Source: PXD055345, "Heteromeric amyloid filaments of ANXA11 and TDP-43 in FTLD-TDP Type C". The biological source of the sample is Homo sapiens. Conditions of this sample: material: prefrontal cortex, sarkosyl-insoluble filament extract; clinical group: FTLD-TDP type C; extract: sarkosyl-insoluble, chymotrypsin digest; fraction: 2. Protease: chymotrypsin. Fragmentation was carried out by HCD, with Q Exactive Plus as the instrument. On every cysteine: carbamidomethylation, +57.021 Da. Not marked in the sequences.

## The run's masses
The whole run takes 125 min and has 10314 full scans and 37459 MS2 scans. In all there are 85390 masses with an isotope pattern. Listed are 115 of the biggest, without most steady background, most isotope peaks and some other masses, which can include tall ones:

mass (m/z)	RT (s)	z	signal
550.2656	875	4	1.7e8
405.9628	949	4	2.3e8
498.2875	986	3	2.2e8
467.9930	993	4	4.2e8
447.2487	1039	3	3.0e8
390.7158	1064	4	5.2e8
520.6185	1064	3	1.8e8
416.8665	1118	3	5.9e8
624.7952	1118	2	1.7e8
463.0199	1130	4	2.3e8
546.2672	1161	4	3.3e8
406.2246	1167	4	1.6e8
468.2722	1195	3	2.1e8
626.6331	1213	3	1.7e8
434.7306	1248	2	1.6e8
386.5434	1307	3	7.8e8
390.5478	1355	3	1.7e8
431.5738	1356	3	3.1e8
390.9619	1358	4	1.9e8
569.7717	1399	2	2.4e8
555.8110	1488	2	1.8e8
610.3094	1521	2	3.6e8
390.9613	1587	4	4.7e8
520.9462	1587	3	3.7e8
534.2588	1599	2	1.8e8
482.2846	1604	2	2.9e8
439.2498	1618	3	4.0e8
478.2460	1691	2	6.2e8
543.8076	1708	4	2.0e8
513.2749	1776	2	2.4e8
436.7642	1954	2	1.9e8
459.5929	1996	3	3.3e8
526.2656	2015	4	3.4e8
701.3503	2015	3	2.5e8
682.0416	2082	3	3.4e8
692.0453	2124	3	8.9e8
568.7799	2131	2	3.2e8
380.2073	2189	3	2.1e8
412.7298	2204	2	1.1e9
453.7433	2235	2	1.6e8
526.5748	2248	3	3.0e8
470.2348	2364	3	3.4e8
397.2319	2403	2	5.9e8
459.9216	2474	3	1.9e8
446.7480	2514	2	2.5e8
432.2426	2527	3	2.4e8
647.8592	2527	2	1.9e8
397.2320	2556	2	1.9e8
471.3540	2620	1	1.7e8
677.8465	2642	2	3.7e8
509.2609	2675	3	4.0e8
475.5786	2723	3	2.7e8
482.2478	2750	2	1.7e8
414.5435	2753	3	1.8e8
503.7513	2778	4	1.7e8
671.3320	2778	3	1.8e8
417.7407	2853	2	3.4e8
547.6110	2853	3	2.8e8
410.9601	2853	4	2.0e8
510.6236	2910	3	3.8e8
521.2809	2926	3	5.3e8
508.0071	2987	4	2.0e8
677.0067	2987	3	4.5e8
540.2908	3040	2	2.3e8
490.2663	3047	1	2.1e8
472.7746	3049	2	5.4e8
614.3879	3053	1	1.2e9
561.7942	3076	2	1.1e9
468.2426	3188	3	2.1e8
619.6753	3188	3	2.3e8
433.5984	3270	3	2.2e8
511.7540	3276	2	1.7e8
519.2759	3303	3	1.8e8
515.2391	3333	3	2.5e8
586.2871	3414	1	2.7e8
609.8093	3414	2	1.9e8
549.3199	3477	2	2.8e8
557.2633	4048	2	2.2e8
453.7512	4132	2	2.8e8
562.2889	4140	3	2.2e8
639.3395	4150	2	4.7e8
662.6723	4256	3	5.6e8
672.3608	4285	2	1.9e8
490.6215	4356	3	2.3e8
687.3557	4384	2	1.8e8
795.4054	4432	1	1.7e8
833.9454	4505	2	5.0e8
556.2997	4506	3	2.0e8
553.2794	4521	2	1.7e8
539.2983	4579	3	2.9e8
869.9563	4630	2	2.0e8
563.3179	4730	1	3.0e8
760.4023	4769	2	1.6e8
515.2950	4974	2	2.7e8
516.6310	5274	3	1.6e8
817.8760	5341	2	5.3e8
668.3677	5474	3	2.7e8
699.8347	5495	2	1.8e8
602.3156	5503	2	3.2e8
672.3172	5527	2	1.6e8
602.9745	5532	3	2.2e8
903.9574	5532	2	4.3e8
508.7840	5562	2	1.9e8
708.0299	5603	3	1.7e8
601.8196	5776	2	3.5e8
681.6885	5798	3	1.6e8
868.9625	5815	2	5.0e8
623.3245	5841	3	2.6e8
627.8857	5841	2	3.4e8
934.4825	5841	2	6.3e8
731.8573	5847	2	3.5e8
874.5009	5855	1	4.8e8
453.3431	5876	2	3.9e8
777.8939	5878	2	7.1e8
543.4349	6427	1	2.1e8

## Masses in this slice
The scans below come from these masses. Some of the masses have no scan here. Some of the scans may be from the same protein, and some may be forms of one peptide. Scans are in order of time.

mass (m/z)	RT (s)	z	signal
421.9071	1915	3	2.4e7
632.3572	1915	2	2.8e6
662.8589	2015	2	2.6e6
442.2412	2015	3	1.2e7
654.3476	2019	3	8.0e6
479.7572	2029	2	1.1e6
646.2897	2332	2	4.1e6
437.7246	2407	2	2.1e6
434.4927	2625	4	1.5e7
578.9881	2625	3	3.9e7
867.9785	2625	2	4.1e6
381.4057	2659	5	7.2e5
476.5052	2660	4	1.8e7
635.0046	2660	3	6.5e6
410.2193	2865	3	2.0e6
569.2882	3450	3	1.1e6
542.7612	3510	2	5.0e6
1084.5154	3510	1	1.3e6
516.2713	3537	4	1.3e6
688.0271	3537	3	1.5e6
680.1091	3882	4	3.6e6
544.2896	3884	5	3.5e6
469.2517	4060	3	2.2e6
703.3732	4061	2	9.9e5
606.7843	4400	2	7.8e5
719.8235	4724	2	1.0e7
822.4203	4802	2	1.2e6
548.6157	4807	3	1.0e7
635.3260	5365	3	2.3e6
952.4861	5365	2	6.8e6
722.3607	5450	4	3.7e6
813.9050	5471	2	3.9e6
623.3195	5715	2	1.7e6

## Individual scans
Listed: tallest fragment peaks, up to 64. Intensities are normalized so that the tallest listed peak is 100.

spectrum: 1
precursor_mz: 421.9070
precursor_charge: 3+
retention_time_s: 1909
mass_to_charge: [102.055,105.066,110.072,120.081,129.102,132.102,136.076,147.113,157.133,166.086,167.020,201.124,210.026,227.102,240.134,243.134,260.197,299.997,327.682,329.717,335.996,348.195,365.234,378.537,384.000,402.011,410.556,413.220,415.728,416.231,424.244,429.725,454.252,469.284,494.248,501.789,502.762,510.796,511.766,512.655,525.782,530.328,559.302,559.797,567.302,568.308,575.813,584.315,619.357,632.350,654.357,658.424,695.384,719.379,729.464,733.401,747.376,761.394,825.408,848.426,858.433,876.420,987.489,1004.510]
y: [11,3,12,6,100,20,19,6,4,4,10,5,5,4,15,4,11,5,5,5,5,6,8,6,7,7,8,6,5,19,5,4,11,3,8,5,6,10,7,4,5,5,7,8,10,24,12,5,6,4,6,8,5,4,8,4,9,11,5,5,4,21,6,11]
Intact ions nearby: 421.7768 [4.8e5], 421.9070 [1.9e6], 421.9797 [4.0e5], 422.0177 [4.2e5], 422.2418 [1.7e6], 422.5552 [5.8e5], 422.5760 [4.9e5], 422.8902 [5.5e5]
Labelled peaks: E immonium (102.055), y1 (132.102), Y immonium (136.076), b2-NH3 (227.102), y2 (260.197), b6-NH3 2+ (348.195), precursor-NH3 3+ (416.231), b7-NH3 2+ (429.725), y7 2+ (454.252), int IRAQ (469.284), b8-NH3 2+ (494.248), y8-H2O 2+ (501.789), b8 2+ (502.762), y8 2+ (510.796), y9-H2O 2+ (559.302), y9-NH3 2+ (559.797), y9 2+ (568.308), b6-NH3 (695.384), b8-NH3 (987.489), b8 (1004.510)
Ranking:
1. KDIRAQYEKL (confident)

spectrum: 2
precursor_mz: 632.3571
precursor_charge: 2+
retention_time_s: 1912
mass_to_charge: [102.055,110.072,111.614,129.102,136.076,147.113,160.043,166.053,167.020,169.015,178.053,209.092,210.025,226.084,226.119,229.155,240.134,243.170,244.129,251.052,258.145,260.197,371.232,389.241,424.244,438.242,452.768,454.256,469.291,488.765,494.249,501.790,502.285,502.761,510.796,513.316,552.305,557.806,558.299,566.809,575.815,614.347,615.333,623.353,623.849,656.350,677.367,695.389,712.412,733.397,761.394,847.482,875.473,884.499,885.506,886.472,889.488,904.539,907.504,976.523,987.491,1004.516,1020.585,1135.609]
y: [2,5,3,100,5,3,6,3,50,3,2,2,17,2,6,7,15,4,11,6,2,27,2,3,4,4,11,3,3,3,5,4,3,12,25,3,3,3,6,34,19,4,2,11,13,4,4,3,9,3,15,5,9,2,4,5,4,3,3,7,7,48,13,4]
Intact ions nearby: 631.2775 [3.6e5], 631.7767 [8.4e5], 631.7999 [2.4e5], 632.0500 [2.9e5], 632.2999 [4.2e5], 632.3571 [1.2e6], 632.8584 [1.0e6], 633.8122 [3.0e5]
The same neutral mass as scan 1, at another charge and at about the same time. The peaks in common include that scan's b8, b8 2+, y2, y7 2+ and y8 2+.
Labelled peaks: E immonium (102.055), Y immonium (136.076), b2-H2O (226.119), int EK-H2O (240.134), y2-NH3 (243.170), b2 (244.129), int EK (258.145), y2 (260.197), y3-H2O (371.232), y3 (389.241), b7 2+ (438.242), y7 2+ (454.256), int IRAQ (469.291), b8-NH3 2+ (494.249), y8-H2O 2+ (501.790), y8-NH3 2+ (502.285), b8 2+ (502.761), y8 2+ (510.796), b4 (513.316), y4 (552.305), b9-H2O 2+ (557.806), b9-NH3 2+ (558.299), b9 2+ (566.809), precursor-H2O 2+ (623.353), precursor-NH3 2+ (623.849), b6-NH3 (695.389), b6 (712.412), y6-H2O (733.397), a7 (847.482), b7 (875.473), y7-H2O (889.488), y7 (907.504), a8 (976.523), b8-NH3 (987.491), b8 (1004.516), y8 (1020.585), y9 (1135.609)
Ranking:
1. KDIRAQYEKL (confident)

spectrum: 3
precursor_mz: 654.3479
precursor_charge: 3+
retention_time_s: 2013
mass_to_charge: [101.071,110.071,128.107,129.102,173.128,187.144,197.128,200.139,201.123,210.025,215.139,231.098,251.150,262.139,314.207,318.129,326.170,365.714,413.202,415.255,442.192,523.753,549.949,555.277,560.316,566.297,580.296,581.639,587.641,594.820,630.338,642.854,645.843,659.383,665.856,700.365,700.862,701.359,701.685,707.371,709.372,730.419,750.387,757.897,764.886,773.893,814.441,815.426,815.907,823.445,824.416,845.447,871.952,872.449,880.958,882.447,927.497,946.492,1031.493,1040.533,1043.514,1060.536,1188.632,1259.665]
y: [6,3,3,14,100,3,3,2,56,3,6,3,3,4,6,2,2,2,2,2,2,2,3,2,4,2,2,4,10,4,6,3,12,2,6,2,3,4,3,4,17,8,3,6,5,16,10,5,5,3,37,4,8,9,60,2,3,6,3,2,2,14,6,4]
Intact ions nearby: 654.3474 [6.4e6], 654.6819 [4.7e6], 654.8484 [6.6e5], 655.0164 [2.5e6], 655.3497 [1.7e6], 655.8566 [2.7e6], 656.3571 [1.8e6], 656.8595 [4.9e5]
Labelled peaks: a2 (173.128), int LT-CO (187.144), int LT-H2O (197.128), int AK (200.139), b2 (201.123), int LT (215.139), int TE (231.098), y2 (262.139), b3 (314.207), int TES (318.129), y7 2+ (365.714), b4 (415.255), y16 3+ (549.949), y5 (560.316), y17 3+ (587.641), y11 2+ (594.820), y12 2+ (630.338), y6 (659.383), y13 2+ (665.856), y14-H2O 2+ (700.365), y14-NH3 2+ (700.862), b14 2+ (701.359), y14 2+ (709.372), y7 (730.419), y15-H2O 2+ (764.886), y15 2+ (773.893), y16-NH3 2+ (815.907), y16 2+ (824.416), y8 (845.447), y17-H2O 2+ (871.952), y17-NH3 2+ (872.449), y17 2+ (880.958), y9 (946.492), y10-NH3 (1043.514), y10 (1060.536), y11 (1188.632), y12 (1259.665)
Ranking:
1. TVLTESAAKNTDAVRAAKD (confident)

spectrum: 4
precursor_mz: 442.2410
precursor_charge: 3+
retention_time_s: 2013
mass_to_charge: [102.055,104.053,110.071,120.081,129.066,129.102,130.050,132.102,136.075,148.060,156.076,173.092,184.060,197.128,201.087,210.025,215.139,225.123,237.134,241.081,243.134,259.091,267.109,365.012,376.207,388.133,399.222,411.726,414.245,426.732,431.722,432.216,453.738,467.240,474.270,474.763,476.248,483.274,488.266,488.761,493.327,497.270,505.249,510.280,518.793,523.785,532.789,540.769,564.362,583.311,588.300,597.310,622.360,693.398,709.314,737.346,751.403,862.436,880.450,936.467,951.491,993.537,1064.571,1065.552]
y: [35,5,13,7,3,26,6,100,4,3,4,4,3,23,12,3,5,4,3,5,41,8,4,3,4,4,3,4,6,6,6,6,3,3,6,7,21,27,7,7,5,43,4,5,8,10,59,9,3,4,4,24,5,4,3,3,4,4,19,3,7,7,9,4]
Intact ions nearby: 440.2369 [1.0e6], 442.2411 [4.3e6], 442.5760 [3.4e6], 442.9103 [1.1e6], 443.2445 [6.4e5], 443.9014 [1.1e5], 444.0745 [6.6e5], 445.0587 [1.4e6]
Labelled peaks: E immonium (102.055), H immonium (110.071), b2 2+ (129.102), y1 (132.102), int AE-CO (173.092), int AE (201.087), int VH (237.134), int EE-H2O (241.081), y2-H2O (243.134), int EE (259.091), int HE (267.109), b6 2+ (376.207), int EEE (388.133), b7-H2O 2+ (431.722), b7-NH3 2+ (432.216), b8-H2O 2+ (488.266), b8-NH3 2+ (488.761), b4 (493.327), b8 2+ (497.270), b9-H2O 2+ (523.785), b9 2+ (532.789), b10-H2O 2+ (588.300), b10 2+ (597.310), b5 (622.360), b6 (751.403), b7-H2O (862.436), b7 (880.450), b8 (993.537), b9 (1064.571)
Ranking:
1. KKVHEEEIAEL (confident)

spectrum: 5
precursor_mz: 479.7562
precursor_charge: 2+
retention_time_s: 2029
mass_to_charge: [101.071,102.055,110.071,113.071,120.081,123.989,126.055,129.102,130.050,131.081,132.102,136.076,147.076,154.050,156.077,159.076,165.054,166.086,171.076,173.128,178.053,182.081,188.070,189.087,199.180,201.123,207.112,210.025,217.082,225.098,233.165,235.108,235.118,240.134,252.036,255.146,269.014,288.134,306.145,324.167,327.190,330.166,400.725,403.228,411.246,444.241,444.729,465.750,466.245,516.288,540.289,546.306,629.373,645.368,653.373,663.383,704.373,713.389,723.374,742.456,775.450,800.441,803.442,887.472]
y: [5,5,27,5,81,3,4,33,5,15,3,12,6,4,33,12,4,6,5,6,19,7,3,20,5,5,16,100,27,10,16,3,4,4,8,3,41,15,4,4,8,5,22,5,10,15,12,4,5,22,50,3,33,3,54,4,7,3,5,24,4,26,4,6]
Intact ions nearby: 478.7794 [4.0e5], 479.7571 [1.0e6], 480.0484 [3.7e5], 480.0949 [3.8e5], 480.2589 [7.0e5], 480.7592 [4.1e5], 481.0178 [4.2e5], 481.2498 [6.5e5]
Labelled peaks: E immonium (102.055), H immonium (110.071), F immonium (120.081), a2 (131.081), y1 (156.077), b2 (159.076), int SF-CO (207.112), int SF (235.108), y2 (255.146), b3-H2O (288.134), b3 (306.145), y5 2+ (327.190), y6 2+ (400.725), y3 (411.246), y7 2+ (444.241), y4 (540.289), int FIER (546.306), y5 (653.373), b6 (704.373), a7 (775.450), y6 (800.441), b7 (803.442), y7 (887.472)
Ranking:
1. ASFIERVH (confident)

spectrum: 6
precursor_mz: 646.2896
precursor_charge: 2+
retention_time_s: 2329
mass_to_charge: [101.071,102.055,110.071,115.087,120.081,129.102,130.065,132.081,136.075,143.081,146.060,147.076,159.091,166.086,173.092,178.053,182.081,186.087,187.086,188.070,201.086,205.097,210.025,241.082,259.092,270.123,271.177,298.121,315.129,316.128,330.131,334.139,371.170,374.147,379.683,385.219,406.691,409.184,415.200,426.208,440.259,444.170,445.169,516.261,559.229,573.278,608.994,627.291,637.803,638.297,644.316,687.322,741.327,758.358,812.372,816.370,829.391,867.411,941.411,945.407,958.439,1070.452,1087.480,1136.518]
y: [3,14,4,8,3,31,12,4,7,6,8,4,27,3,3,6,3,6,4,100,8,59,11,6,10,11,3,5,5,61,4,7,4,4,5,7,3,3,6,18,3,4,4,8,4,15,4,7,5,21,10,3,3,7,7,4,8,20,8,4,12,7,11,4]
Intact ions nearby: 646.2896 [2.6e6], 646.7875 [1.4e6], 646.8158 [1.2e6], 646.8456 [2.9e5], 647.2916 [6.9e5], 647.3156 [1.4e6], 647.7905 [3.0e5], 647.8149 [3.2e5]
Labelled peaks: Q immonium (101.071), E immonium (102.055), a2 (115.087), b2 (143.081), W immonium (159.091), int AE-CO (173.092), int NA (186.087), y1-H2O (187.086), int AE (201.086), y1 (205.097), int EE-H2O (241.082), int EE (259.092), b3 (271.177), int NAE (315.129), y2-H2O (316.128), int AEE (330.131), y2 (334.139), b7-NH3 2+ (371.170), int NMQ (374.147), b7 2+ (379.683), b4 (385.219), b8-NH3 2+ (406.691), b8 2+ (415.200), int NAEE (444.170), y3-H2O (445.169), b5 (516.261), b6-NH3 (627.291), b6 (644.316), b7-NH3 (741.327), b7 (758.358), b8-NH3 (812.372), b8 (829.391), b9-NH3 (941.411), b9 (958.439), b10-NH3 (1070.452), b10 (1087.480)
Ranking:
1. AAKNMQNAEEW (confident)

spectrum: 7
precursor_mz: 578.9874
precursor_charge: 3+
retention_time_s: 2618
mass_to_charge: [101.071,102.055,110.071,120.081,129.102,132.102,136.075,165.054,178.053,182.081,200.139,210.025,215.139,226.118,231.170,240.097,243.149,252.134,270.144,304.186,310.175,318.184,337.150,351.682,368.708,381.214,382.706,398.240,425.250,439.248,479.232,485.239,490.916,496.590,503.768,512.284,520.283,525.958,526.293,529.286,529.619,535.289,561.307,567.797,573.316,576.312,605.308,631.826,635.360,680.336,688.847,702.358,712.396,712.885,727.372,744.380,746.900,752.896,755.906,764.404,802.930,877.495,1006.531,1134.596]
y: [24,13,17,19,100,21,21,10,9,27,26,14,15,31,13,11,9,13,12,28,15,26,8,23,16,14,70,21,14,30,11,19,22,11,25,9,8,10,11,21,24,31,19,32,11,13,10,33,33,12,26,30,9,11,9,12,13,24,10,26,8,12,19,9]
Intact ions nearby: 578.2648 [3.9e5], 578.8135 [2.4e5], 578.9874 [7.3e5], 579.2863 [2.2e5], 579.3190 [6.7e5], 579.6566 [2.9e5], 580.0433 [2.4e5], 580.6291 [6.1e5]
Labelled peaks: Q immonium (101.071), E immonium (102.055), H immonium (110.071), y1 (132.102), a2 (215.139), y2 (231.170), b5 2+ (318.184), b6 2+ (382.706), b7 2+ (439.248), b8 2+ (503.768), b9 2+ (567.797), precursor-NH3 3+ (573.316), b10 2+ (631.826), b5 (635.360), b11-NH3 2+ (680.336), b11 2+ (688.847), y6-NH3 (712.396), b12-NH3 2+ (744.380), b12 2+ (752.896), b6 (764.404), b7 (877.495), b8 (1006.531), b9 (1134.596)
Ranking:
1. IERVHELEQQNKVL (confident)

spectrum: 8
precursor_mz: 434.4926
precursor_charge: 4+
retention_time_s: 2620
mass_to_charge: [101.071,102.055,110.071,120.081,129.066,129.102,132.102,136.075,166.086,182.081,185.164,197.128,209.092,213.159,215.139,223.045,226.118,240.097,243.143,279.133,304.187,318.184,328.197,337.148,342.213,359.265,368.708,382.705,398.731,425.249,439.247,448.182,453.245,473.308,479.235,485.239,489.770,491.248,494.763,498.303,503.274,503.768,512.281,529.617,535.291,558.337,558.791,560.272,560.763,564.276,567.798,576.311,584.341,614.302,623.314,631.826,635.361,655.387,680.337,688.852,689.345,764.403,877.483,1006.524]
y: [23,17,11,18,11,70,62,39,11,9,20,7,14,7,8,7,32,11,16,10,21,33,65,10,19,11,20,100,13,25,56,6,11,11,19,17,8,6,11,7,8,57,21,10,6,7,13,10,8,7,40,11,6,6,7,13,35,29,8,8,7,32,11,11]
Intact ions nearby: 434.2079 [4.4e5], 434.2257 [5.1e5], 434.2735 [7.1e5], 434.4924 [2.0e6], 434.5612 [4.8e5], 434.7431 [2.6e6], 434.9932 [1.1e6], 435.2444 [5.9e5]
Same neutral mass as scan 7, in a different charge state and at about the same time. The peaks in common include scan 7's b7, b7 2+, b8, b8 2+, b9 2+, b10 2+, b11 2+ and y1.
Labelled peaks: Q immonium (101.071), E immonium (102.055), H immonium (110.071), y1 (132.102), y2-H2O (213.159), a2 (215.139), int NK (243.143), b5 2+ (318.184), int NKV (342.213), y3 (359.265), b6 2+ (382.705), b7 2+ (439.247), y4 (473.308), b8-H2O 2+ (494.763), b4 (498.303), b8 2+ (503.768), b13 3+ (535.291), b9-H2O 2+ (558.791), b9 2+ (567.798), y5-NH3 (584.341), b10-NH3 2+ (623.314), b10 2+ (631.826), b5 (635.361), b11-NH3 2+ (680.337), b11 2+ (688.852), b6 (764.403), b7 (877.483), b8 (1006.524)
Ranking:
1. IERVHELEQQNKVL (confident)

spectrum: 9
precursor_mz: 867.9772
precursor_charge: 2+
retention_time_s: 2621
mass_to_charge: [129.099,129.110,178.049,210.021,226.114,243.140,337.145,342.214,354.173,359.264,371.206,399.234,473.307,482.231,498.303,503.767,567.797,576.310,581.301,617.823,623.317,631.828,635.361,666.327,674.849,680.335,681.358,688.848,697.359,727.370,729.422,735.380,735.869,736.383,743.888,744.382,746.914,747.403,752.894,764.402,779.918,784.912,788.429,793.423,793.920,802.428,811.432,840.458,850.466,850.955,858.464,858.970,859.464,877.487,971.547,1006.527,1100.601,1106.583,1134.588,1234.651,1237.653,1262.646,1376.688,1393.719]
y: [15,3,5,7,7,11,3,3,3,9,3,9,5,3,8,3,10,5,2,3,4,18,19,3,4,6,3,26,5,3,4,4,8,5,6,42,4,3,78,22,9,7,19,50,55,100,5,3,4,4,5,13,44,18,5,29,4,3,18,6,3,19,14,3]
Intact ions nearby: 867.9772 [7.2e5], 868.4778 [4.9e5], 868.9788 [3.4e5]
Same neutral mass as scan 7, at another charge and at about the same time. Shared peaks include that scan's b7, b8, b8 2+, b9, b9 2+, b10 2+, b11 2+ and b12 2+.
Labelled peaks: int NKV (342.214), y3 (359.264), b3 (399.234), y4 (473.307), b4 (498.303), b8 2+ (503.767), b9 2+ (567.797), b10-NH3 2+ (623.317), b10 2+ (631.828), b5 (635.361), b11-NH3 2+ (680.335), b11 2+ (688.848), y6 (729.422), b12-H2O 2+ (743.888), b12-NH3 2+ (744.382), y12 2+ (746.914), b12 2+ (752.894), b6 (764.402), b13-H2O 2+ (793.423), b13-NH3 2+ (793.920), b13 2+ (802.428), y13 2+ (811.432), y7-H2O (840.458), y7 (858.464), precursor-H2O 2+ (858.970), precursor-NH3 2+ (859.464), b7 (877.487), y8 (971.547), b8 (1006.527), y9 (1100.601), b9 (1134.588), a10 (1234.651), y10 (1237.653), b10 (1262.646), b11 (1376.688)
Ranking:
1. IERVHELEQQNKVL (confident)

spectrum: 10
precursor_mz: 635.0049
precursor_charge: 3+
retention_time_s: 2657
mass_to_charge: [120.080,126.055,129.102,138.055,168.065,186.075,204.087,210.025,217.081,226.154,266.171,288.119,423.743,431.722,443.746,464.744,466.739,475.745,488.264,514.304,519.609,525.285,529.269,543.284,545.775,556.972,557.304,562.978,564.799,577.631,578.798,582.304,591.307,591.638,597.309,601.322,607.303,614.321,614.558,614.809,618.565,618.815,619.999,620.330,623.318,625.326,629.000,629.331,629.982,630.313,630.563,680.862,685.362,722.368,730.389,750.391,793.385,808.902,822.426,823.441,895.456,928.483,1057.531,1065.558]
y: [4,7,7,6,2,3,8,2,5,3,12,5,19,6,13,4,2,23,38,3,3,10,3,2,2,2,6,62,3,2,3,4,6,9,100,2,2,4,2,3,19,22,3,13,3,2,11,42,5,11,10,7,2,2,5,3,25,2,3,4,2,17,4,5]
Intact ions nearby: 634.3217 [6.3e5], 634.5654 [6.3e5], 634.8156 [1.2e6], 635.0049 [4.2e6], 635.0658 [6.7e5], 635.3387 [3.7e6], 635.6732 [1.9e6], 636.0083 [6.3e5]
Labelled peaks: b2 (217.081), y4 2+ (266.171), b3 (288.119), y7 2+ (423.743), b9 2+ (464.744), y8 2+ (488.264), y4-NH3 (514.304), b10 2+ (529.269), b5 (543.284), y9 2+ (545.775), y15 3+ (562.978), b11 2+ (578.798), y16 3+ (601.322), b6 (614.321), precursor-H2O 3+ (629.000), precursor-NH3 3+ (629.331), y12 2+ (680.862), b7 (685.362), y6-NH3 (730.389), y13-NH3 2+ (750.391), b9 (928.483), b10 (1057.531)
Ranking:
1. TDAVRAAKDEVSESRRL (confident)

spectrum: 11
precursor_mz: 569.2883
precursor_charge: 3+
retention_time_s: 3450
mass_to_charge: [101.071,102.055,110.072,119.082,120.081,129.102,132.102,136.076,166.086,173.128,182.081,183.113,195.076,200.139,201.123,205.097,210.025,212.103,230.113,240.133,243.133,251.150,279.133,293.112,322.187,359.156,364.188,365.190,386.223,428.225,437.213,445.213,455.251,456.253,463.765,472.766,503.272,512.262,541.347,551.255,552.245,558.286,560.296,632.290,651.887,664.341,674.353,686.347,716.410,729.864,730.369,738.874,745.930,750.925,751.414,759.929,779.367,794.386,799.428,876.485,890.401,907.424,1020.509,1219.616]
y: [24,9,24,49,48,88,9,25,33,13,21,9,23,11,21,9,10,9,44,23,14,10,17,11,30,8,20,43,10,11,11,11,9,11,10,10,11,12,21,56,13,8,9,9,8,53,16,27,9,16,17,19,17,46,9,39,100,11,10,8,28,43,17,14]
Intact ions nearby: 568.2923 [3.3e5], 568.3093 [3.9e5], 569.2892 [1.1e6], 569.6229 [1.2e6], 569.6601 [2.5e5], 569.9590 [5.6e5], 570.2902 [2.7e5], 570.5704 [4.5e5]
Labelled peaks: Q immonium (101.071), E immonium (102.055), F immonium (120.081), y1 (166.086), int KA (200.139), b2-H2O (212.103), b2 (230.113), y2 (322.187), b3 (359.156), y3 (437.213), y7-H2O 2+ (445.213), y4 (551.255), b5 (558.286), y5 (664.341), y11 2+ (674.353), b6 (686.347), y12-H2O 2+ (729.864), y12-H2O 2+ M+1 (730.369), y12 2+ (738.874), y6 (779.367), y13-NH3 2+ (794.386), b7 (799.428), y7-NH3 (890.401), y7 (907.424), y8 (1020.509)
Ranking:
1. TQEKAQLQDLNDRF (confident)

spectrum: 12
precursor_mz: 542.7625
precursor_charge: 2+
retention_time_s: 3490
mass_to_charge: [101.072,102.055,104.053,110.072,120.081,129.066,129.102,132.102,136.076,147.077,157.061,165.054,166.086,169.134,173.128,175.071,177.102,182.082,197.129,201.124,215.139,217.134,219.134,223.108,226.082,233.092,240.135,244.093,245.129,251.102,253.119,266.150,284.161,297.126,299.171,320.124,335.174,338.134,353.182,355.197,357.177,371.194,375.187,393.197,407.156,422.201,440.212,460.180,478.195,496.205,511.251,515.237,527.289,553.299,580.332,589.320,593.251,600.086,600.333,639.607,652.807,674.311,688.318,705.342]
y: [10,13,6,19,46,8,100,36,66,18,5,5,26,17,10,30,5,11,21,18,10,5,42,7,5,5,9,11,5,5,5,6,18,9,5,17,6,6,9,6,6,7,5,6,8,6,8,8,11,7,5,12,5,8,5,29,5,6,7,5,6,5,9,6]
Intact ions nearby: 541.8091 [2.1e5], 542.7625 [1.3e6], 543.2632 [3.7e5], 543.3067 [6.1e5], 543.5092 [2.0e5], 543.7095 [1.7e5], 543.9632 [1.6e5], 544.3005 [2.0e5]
Labelled peaks: y1 (132.102), Y immonium (136.076), a2 (147.077), b2-H2O (157.061), b2 (175.071), y2-H2O (201.124), y2 (219.134), int PVS-H2O (266.150), int PVS (284.161), b3-H2O (320.124), b3 (338.134), int SAPV (355.197), int PVSS (371.194), y4-H2O (375.187), y4 (393.197), b4-H2O (407.156), b5-H2O (478.195), b5 (496.205), y6 (589.320), b6 (593.251), b7-H2O (674.311)
Ranking:
1. SSYSAPVSSSL (confident)

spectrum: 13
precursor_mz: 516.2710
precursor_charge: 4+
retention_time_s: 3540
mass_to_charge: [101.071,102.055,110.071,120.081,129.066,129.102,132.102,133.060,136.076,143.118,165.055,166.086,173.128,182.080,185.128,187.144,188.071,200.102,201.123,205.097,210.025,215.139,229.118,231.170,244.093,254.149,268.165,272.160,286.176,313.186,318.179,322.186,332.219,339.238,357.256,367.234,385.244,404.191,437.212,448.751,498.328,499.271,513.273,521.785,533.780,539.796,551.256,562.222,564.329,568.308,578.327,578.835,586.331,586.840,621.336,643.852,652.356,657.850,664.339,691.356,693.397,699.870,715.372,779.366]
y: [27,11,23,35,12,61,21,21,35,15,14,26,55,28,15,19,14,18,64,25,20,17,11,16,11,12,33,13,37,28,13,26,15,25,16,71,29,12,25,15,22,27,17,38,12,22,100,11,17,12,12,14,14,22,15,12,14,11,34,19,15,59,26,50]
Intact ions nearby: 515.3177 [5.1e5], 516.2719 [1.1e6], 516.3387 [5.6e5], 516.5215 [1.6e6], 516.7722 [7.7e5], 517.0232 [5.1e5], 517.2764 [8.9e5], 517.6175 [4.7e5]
Against scan 11, the neutral mass is about 356.21 Da heavier. Recurring here: that scan's y1, y2, y3, y4, y5 and y6. Moved by the same mass: scan 11's b2 to 586.331 (b5 here), b3 to 715.372 (b6 here).
Labelled peaks: Q immonium (101.071), E immonium (102.055), F immonium (120.081), y1 (166.086), a2 (173.128), b2 (201.123), int AQL (313.186), y2 (322.186), y3 (437.212), b8-H2O 2+ (448.751), b9-NH3 2+ (513.273), b9 2+ (521.785), y4 (551.256), b10 2+ (578.327), b5 (586.331), y5 (664.339), b12-NH3 2+ (691.356), b12 2+ (699.870), b6 (715.372), y6 (779.366)
Ranking:
1. SIRTQEKAQLQDLNDRF (confident)

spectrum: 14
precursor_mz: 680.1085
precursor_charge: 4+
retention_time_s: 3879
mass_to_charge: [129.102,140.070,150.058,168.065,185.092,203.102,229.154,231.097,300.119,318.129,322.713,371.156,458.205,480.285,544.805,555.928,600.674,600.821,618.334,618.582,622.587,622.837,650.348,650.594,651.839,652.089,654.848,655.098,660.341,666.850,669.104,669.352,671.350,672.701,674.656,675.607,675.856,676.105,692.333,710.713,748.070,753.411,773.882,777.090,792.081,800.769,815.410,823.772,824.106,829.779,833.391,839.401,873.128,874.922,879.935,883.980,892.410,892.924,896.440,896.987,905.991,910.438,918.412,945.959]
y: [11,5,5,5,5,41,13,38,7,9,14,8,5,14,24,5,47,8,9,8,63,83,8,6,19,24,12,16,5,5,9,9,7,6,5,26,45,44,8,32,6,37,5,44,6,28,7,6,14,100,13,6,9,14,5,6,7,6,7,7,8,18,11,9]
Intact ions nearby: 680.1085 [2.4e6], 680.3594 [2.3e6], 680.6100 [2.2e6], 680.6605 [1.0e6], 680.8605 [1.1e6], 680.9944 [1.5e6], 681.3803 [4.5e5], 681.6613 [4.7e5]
Labelled peaks: a2 (203.102), b2 (231.097), b3-H2O (300.119), b3 (318.129), y5 2+ (322.713), b4-H2O (371.156), y8 2+ (480.285), y9 2+ (544.805), y16 3+ (600.674), y23 4+ (622.587), y23 4+ M+1 (622.837), y24 4+ (654.848), y24 4+ M+1 (655.098), y18 3+ (672.701), precursor-H2O 4+ (675.607), precursor-NH3 4+ (675.856), precursor-NH3 4+ M+1 (676.105), y19 3+ (710.713), y20 3+ (753.411), y21 3+ (777.090), y22 3+ (800.769), b16 2+ (815.410), y23 3+ (829.779), b17 2+ (879.935), b9 (918.412)
Ranking:
1. TESAAKNTDAVRAAKDEVSESRRLL (probable)

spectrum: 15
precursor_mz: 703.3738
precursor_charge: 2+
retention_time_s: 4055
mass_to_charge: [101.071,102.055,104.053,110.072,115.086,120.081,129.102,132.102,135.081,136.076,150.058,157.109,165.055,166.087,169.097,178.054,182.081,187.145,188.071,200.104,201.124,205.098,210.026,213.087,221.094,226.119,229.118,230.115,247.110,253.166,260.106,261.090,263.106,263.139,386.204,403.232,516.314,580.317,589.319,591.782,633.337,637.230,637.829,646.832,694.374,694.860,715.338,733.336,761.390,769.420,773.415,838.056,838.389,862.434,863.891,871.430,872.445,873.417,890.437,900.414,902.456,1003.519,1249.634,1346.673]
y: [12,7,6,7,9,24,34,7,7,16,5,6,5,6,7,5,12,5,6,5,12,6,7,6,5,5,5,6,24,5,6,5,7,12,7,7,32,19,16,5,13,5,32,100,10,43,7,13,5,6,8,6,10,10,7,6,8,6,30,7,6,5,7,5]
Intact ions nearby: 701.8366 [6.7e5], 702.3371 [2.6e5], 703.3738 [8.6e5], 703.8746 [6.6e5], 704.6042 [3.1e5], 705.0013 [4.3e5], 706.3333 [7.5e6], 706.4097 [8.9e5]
Labelled peaks: Q immonium (101.071), E immonium (102.055), y1 (132.102), Y immonium (136.076), y2-H2O (229.118), y3-NH3 (386.204), y3 (403.232), y4 (516.314), b9 2+ (580.317), b5 (633.337), b10 2+ (637.829), precursor-H2O 2+ (694.374), precursor-NH3 2+ (694.860), b6 (761.390), y6 (773.415), b7-NH3 (873.417), b7 (890.437), y7 (902.456), b8 (1003.519), y10 (1249.634)
Ranking:
1. RALYEQEIRDL (confident)

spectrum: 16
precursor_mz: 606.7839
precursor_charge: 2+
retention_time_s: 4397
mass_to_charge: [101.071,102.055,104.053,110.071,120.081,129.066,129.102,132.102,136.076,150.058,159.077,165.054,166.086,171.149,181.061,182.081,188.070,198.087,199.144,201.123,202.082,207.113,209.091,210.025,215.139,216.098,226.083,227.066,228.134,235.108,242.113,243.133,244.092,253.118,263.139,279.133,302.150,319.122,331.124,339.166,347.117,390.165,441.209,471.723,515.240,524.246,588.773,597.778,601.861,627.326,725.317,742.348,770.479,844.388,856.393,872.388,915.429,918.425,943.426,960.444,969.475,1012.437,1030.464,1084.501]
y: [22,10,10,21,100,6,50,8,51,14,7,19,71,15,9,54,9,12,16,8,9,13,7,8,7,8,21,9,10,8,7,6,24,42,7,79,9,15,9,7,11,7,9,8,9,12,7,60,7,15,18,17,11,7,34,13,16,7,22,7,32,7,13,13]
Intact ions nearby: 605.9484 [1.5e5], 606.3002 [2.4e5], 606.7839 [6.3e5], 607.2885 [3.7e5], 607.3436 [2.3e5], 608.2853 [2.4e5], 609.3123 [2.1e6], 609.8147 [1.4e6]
Labelled peaks: a1 (101.071), F immonium (120.081), int AS (159.077), y1 (166.086), a2 (216.098), b2-H2O (226.083), b2-NH3 (227.066), int LN (228.134), y2-H2O (235.108), b2 (244.092), y2 (253.118), b3-H2O (339.166), b8-H2O 2+ (471.723), b9-H2O 2+ (515.240), b9 2+ (524.246), precursor-H2O 2+ (597.778), y5 (627.326), b6-NH3 (725.317), b6 (742.348), y7 (856.393), b7-NH3 (872.388), b8-NH3 (943.426), b8 (960.444), y8 (969.475), b9-NH3 (1030.464), y9 (1084.501)
Ranking:
1. QDLNDRFASF (confident)

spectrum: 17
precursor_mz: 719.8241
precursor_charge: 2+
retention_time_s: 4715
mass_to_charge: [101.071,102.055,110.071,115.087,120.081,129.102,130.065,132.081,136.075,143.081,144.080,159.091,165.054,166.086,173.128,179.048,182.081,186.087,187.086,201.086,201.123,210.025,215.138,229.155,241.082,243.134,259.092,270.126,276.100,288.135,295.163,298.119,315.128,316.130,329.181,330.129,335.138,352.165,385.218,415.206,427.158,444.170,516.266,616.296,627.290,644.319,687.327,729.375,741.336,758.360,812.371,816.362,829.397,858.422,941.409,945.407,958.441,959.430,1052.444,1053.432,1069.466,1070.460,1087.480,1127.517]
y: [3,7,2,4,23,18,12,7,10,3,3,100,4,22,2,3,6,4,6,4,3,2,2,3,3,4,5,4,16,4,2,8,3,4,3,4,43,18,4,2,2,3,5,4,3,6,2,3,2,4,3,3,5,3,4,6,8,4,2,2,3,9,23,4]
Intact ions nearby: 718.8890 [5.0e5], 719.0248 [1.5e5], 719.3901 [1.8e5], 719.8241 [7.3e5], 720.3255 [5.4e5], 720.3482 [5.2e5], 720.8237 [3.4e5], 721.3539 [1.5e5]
Against scan 6, the neutral mass is about 147.07 Da heavier. Shared peaks include scan 6's b2, b4, b6, b7, b8, b8 2+, b9 and b10. Shifted by that mass: scan 6's y1 to 352.165 (y2 here).
Labelled peaks: Q immonium (101.071), E immonium (102.055), a2 (115.087), F immonium (120.081), b2 (143.081), W immonium (159.091), y1 (166.086), int NA (186.087), int AE (201.086), int EE-H2O (241.082), int EE (259.092), int EW-CO (288.135), int EW-H2O (298.119), int NAE (315.128), int EW (316.130), int AEE (330.129), y2 (352.165), b4 (385.218), b8 2+ (415.206), int NAEE (444.170), b6-NH3 (627.290), b6 (644.319), b7-NH3 (741.336), b7 (758.360), b8-NH3 (812.371), b8 (829.397), b9-NH3 (941.409), b9 (958.441), b10-H2O (1069.466), b10-NH3 (1070.460), b10 (1087.480)
Ranking:
1. AAKNMQNAEEWF (confident)

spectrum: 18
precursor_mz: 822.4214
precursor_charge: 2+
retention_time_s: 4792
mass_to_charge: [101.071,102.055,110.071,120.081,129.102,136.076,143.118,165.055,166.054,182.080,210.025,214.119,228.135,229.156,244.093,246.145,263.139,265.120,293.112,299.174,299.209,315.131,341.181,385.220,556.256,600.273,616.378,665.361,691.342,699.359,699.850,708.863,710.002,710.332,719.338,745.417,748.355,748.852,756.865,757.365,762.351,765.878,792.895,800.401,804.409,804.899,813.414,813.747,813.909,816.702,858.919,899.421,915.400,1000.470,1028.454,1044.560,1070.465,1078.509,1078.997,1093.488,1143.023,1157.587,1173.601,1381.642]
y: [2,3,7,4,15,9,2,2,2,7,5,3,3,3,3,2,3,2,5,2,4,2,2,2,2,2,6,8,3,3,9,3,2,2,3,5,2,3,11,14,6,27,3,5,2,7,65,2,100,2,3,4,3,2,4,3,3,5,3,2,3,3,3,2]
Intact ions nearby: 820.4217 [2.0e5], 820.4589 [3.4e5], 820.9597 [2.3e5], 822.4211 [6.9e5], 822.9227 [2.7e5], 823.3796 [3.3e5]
Labelled peaks: a1 (101.071), E immonium (102.055), y2-H2O (228.135), y2 (246.145), b3 (315.131), y3-NH3 (385.220), b10-H2O 2+ (556.256), b5 (600.273), y5 (616.378), y11 2+ (665.361), b12-NH3 2+ (691.342), b12 2+ (699.850), y6 (745.417), b13-NH3 2+ (748.355), b13-NH3 2+ M+1 (748.852), b13 2+ (756.865), b13 2+ M+1 (757.365), precursor-H2O 2+ (813.414), precursor-NH3 2+ (813.909), b8 (899.421), a9 (1000.470), b9 (1028.454), y9 (1044.560), y10 (1173.601)
Ranking:
1. QGEREGLEETLRNL (confident)

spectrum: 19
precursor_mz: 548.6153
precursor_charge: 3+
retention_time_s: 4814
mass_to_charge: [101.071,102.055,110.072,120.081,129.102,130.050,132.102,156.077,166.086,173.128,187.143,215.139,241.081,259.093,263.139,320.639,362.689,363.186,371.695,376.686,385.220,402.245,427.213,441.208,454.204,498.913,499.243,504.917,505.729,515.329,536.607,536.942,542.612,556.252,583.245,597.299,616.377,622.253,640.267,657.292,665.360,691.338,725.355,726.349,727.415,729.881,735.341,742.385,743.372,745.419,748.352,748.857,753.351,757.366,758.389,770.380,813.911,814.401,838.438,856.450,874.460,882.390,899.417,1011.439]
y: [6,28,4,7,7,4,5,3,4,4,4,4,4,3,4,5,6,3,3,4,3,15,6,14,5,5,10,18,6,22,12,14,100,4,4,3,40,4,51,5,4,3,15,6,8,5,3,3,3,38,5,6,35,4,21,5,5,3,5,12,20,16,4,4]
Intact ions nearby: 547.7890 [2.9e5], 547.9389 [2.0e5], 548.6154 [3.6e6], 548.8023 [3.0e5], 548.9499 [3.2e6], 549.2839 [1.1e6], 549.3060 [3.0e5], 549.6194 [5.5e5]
Same neutral mass as scan 18, at another charge and at about the same time. The peaks in common include that scan's b8, y5, y6 and y11 2+.
Labelled peaks: a1 (101.071), E immonium (102.055), y1 (132.102), int TL-CO (187.143), int TL (215.139), int EE-H2O (241.081), int EE (259.093), b6-NH3 2+ (320.639), b7-H2O 2+ (376.686), y3-NH3 (385.220), y3 (402.245), b8-H2O 2+ (441.208), b4-NH3 (454.204), b9-H2O 2+ (505.729), y4 (515.329), precursor-H2O 3+ (542.612), b10-H2O 2+ (556.252), b5-NH3 (583.245), y5 (616.377), b6-NH3 (640.267), b6 (657.292), y11 2+ (665.360), b12-NH3 2+ (691.338), y6-H2O (727.415), y12 2+ (729.881), a7 (742.385), y6 (745.419), b13-NH3 2+ (748.352), b13-NH3 2+ M+1 (748.857), b7-NH3 (753.351), y13 2+ (758.389), b7 (770.380), y7-H2O (856.450), y7 (874.460), b8-NH3 (882.390), b8 (899.417), b9-NH3 (1011.439)
Ranking:
1. QGEREGLEETLRNL (confident)

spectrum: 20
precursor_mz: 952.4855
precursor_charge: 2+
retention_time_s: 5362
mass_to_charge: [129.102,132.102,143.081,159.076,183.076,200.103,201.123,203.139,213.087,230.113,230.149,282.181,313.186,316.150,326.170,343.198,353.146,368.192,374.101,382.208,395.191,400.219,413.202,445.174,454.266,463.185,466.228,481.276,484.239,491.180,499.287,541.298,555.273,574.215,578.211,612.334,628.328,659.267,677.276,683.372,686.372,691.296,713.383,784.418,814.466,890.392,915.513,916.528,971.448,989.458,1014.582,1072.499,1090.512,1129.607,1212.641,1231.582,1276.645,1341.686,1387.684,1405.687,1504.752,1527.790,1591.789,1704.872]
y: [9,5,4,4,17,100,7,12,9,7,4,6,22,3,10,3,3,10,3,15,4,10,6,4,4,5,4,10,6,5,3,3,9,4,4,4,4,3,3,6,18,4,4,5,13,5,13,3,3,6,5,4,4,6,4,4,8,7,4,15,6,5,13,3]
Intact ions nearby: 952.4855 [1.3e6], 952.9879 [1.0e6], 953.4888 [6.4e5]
Labelled peaks: y1 (132.102), int AA (143.081), int SA (159.076), b2-NH3 (183.076), b2 (200.103), int IS (201.123), y2 (203.139), int PD (213.087), int SAA (230.113), int TK (230.149), b3 (313.186), int SVE (316.150), int PDL (326.170), y4-H2O (343.198), b4-H2O (382.208), b4 (400.219), int PDLS (413.202), int KPDL (454.266), int SVEM[+15.9949] (463.185), b5-H2O (481.276), int PDLSA (484.239), int VEM[+15.9949]D (491.180), b5 (499.287), int PDLSAA (555.273), b6 (628.328), y7 (686.372), y8 (814.466), b8 (890.392), y9 (915.513), b9-H2O (971.448), b9 (989.458), y10 (1014.582), b10-H2O (1072.499), b10 (1090.512), y11 (1129.607), y12-CH4SO (1212.641), y12 (1276.645), y13-CH4SO (1341.686), y13-H2O (1387.684), y13 (1405.687), y14 (1504.752), y15-CH4SO (1527.790), y15 (1591.789), y16 (1704.872)
Ranking:
1. AQISVEM[+15.9949]DVTKPDLSAAL (confident)

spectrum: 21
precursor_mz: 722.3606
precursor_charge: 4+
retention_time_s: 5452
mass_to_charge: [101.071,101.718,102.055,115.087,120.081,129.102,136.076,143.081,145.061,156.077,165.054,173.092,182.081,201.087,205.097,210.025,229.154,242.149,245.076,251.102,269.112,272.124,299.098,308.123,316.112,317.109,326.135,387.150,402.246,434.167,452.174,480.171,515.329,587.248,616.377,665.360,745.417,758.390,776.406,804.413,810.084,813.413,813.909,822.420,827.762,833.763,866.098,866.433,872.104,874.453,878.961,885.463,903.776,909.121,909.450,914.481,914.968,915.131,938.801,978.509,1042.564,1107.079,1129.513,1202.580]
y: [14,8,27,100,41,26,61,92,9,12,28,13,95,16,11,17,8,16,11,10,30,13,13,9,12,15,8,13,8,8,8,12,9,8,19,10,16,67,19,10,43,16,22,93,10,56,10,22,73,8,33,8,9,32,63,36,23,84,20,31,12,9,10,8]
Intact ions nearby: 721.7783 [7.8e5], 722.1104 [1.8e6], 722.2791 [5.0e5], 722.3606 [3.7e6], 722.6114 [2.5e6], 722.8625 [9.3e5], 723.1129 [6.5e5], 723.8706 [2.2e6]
Labelled peaks: Q immonium (101.071), E immonium (102.055), a2 (115.087), b2 (143.081), int AT (173.092), int AE (201.087), int LQ (242.149), int ED (245.076), b3 (272.124), int AED (316.112), b4 (387.150), y3 (402.246), y4 (515.329), y5 (616.377), y11 2+ (665.360), y6 (745.417), y13 2+ (758.390), y20 3+ (776.406), y21 3+ (810.084), y14-H2O 2+ (813.413), y14-NH3 2+ (813.909), y14 2+ (822.420), y22 3+ (833.763), y23 3+ (872.104), y15 2+ (878.961), y16 2+ (914.481), y25 3+ (938.801), y17 2+ (978.509), y18 2+ (1042.564), y19 2+ (1107.079), b11 (1129.513)
Ranking:
1. AAEDATNEKQALQGEREGLEETLRNL via the M+1 peak (confident)

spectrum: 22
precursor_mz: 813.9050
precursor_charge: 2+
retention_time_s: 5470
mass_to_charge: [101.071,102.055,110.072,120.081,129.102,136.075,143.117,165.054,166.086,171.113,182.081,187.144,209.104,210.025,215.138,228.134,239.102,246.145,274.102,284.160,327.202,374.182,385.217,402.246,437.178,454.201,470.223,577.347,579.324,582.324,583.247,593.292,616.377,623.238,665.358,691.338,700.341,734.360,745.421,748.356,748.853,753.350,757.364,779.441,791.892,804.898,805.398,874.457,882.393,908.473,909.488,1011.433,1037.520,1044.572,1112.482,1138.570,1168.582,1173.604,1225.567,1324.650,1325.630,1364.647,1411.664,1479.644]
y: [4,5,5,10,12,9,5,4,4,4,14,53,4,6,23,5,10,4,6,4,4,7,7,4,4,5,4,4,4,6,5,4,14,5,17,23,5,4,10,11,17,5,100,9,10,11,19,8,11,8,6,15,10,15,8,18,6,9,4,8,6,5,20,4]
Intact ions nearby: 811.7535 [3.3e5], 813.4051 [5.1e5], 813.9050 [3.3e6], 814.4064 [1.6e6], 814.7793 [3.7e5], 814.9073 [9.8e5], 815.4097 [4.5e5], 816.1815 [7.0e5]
Relative to scan 19, the neutral mass is about 17.03 Da lighter. Recurring here: that scan's y3, y5, y6, y7 and y11 2+. Shifted by that mass: scan 19's b7 to 753.350, b8 to 882.393.
Labelled peaks: Q immonium (101.071), E immonium (102.055), y2-H2O (228.134), y2 (246.145), y3-NH3 (385.217), y3 (402.246), b4-NH3 (437.178), b4 (454.201), b5 (583.247), y5 (616.377), b6-NH3 (623.238), y11 2+ (665.358), b12 2+ (691.338), y6 (745.421), b13 2+ (748.356), b13 2+ M+1 (748.853), b7 (753.350), precursor-H2O 2+ (804.898), precursor-NH3 2+ (805.398), y7 (874.457), b8 (882.393), b9 (1011.433), y9 (1044.572), b10 (1112.482), y10 (1173.604), b11 (1225.567), b12-NH3 (1364.647)
Ranking:
1. [-17.0265]-QGEREGLEETLRNL (confident)

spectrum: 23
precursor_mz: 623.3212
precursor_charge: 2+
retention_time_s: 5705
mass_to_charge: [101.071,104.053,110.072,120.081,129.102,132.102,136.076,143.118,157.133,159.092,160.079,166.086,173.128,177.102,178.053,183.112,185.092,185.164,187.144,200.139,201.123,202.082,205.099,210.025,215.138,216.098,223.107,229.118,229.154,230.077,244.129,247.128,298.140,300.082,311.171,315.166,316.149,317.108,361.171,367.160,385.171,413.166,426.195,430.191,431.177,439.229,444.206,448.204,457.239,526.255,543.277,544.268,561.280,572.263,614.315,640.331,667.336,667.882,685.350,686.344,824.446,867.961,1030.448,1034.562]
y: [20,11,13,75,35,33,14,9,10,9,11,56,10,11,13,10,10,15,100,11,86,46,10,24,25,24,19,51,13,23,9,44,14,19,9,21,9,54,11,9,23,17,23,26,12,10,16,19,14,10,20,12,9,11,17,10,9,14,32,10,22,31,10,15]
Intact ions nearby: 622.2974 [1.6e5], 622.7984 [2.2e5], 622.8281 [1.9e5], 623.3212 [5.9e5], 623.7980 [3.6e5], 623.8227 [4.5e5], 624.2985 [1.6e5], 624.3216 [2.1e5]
Labelled peaks: Q immonium (101.071), y1 (132.102), a2 (201.123), b2 (229.118), y2 (247.128), b3-H2O (298.140), int SQV (315.166), b3 (316.149), int SND (317.108), y3 (361.171), b4-H2O (426.195), y4-H2O (430.191), y4-NH3 (431.177), b4 (444.206), y4 (448.204), b5-NH3 (526.255), b5 (543.277), y5 (561.280), b6 (614.315), b7-H2O (667.336), b7 (685.350)
Ranking:
1. DLSQVAAISNDL (confident)

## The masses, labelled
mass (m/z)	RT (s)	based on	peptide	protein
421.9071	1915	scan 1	KDIRAQYEKL	NEFL
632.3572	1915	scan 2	KDIRAQYEKL	NEFL
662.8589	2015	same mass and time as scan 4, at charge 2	KKVHEEEIAEL	NEFL
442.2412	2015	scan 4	KKVHEEEIAEL	NEFL
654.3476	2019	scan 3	TVLTESAAKNTDAVRAAKD	NEFL
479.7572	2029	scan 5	ASFIERVH	NEFL
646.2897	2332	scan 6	AAKNMQNAEEW	NEFL
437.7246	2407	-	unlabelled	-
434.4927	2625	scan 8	IERVHELEQQNKVL	NEFL
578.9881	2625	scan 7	IERVHELEQQNKVL	NEFL
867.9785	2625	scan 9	IERVHELEQQNKVL	NEFL
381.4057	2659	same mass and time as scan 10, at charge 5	TDAVRAAKDEVSESRRL	NEFL
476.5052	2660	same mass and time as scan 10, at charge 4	TDAVRAAKDEVSESRRL	NEFL
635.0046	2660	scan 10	TDAVRAAKDEVSESRRL	NEFL
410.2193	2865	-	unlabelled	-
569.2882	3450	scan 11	TQEKAQLQDLNDRF	NEFL
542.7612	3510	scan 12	SSYSAPVSSSL	NEFL
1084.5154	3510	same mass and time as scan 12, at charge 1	SSYSAPVSSSL	NEFL
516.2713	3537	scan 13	SIRTQEKAQLQDLNDRF	NEFL
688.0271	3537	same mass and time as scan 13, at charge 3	SIRTQEKAQLQDLNDRF	NEFL
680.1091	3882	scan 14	TESAAKNTDAVRAAKDEVSESRRLL	NEFL
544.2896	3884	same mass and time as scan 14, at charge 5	TESAAKNTDAVRAAKDEVSESRRLL	NEFL
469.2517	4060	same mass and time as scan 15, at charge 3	RALYEQEIRDL	NEFL
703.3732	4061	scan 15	RALYEQEIRDL	NEFL
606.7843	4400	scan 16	QDLNDRFASF	NEFL
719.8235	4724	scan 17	AAKNMQNAEEWF	NEFL
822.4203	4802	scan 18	QGEREGLEETLRNL	NEFL
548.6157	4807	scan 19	QGEREGLEETLRNL	NEFL
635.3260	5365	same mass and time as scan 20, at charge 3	AQISVEM[+15.9949]DVTKPDLSAAL	NEFL
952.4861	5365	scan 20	AQISVEM[+15.9949]DVTKPDLSAAL	NEFL
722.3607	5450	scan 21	AAEDATNEKQALQGEREGLEETLRNL via the M+1 peak	NEFL
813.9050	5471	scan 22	[-17.0265]-QGEREGLEETLRNL	NEFL
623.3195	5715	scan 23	DLSQVAAISNDL	NEFL

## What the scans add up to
- Scans 1, 2, 3, 4, 5, 6, 7, 8, 9, 10, 11, 12, 13, 14, 15, 16, 17, 18, 19, 20, 21, 22 and 23: 18 peptides of Neurofilament light polypeptide (NEFL, P07196). These scans cover residues 41-51, 72-83, 85-118, 136-146, 149-174, 224-234, 241-280 and 285-312 of its 543 residues.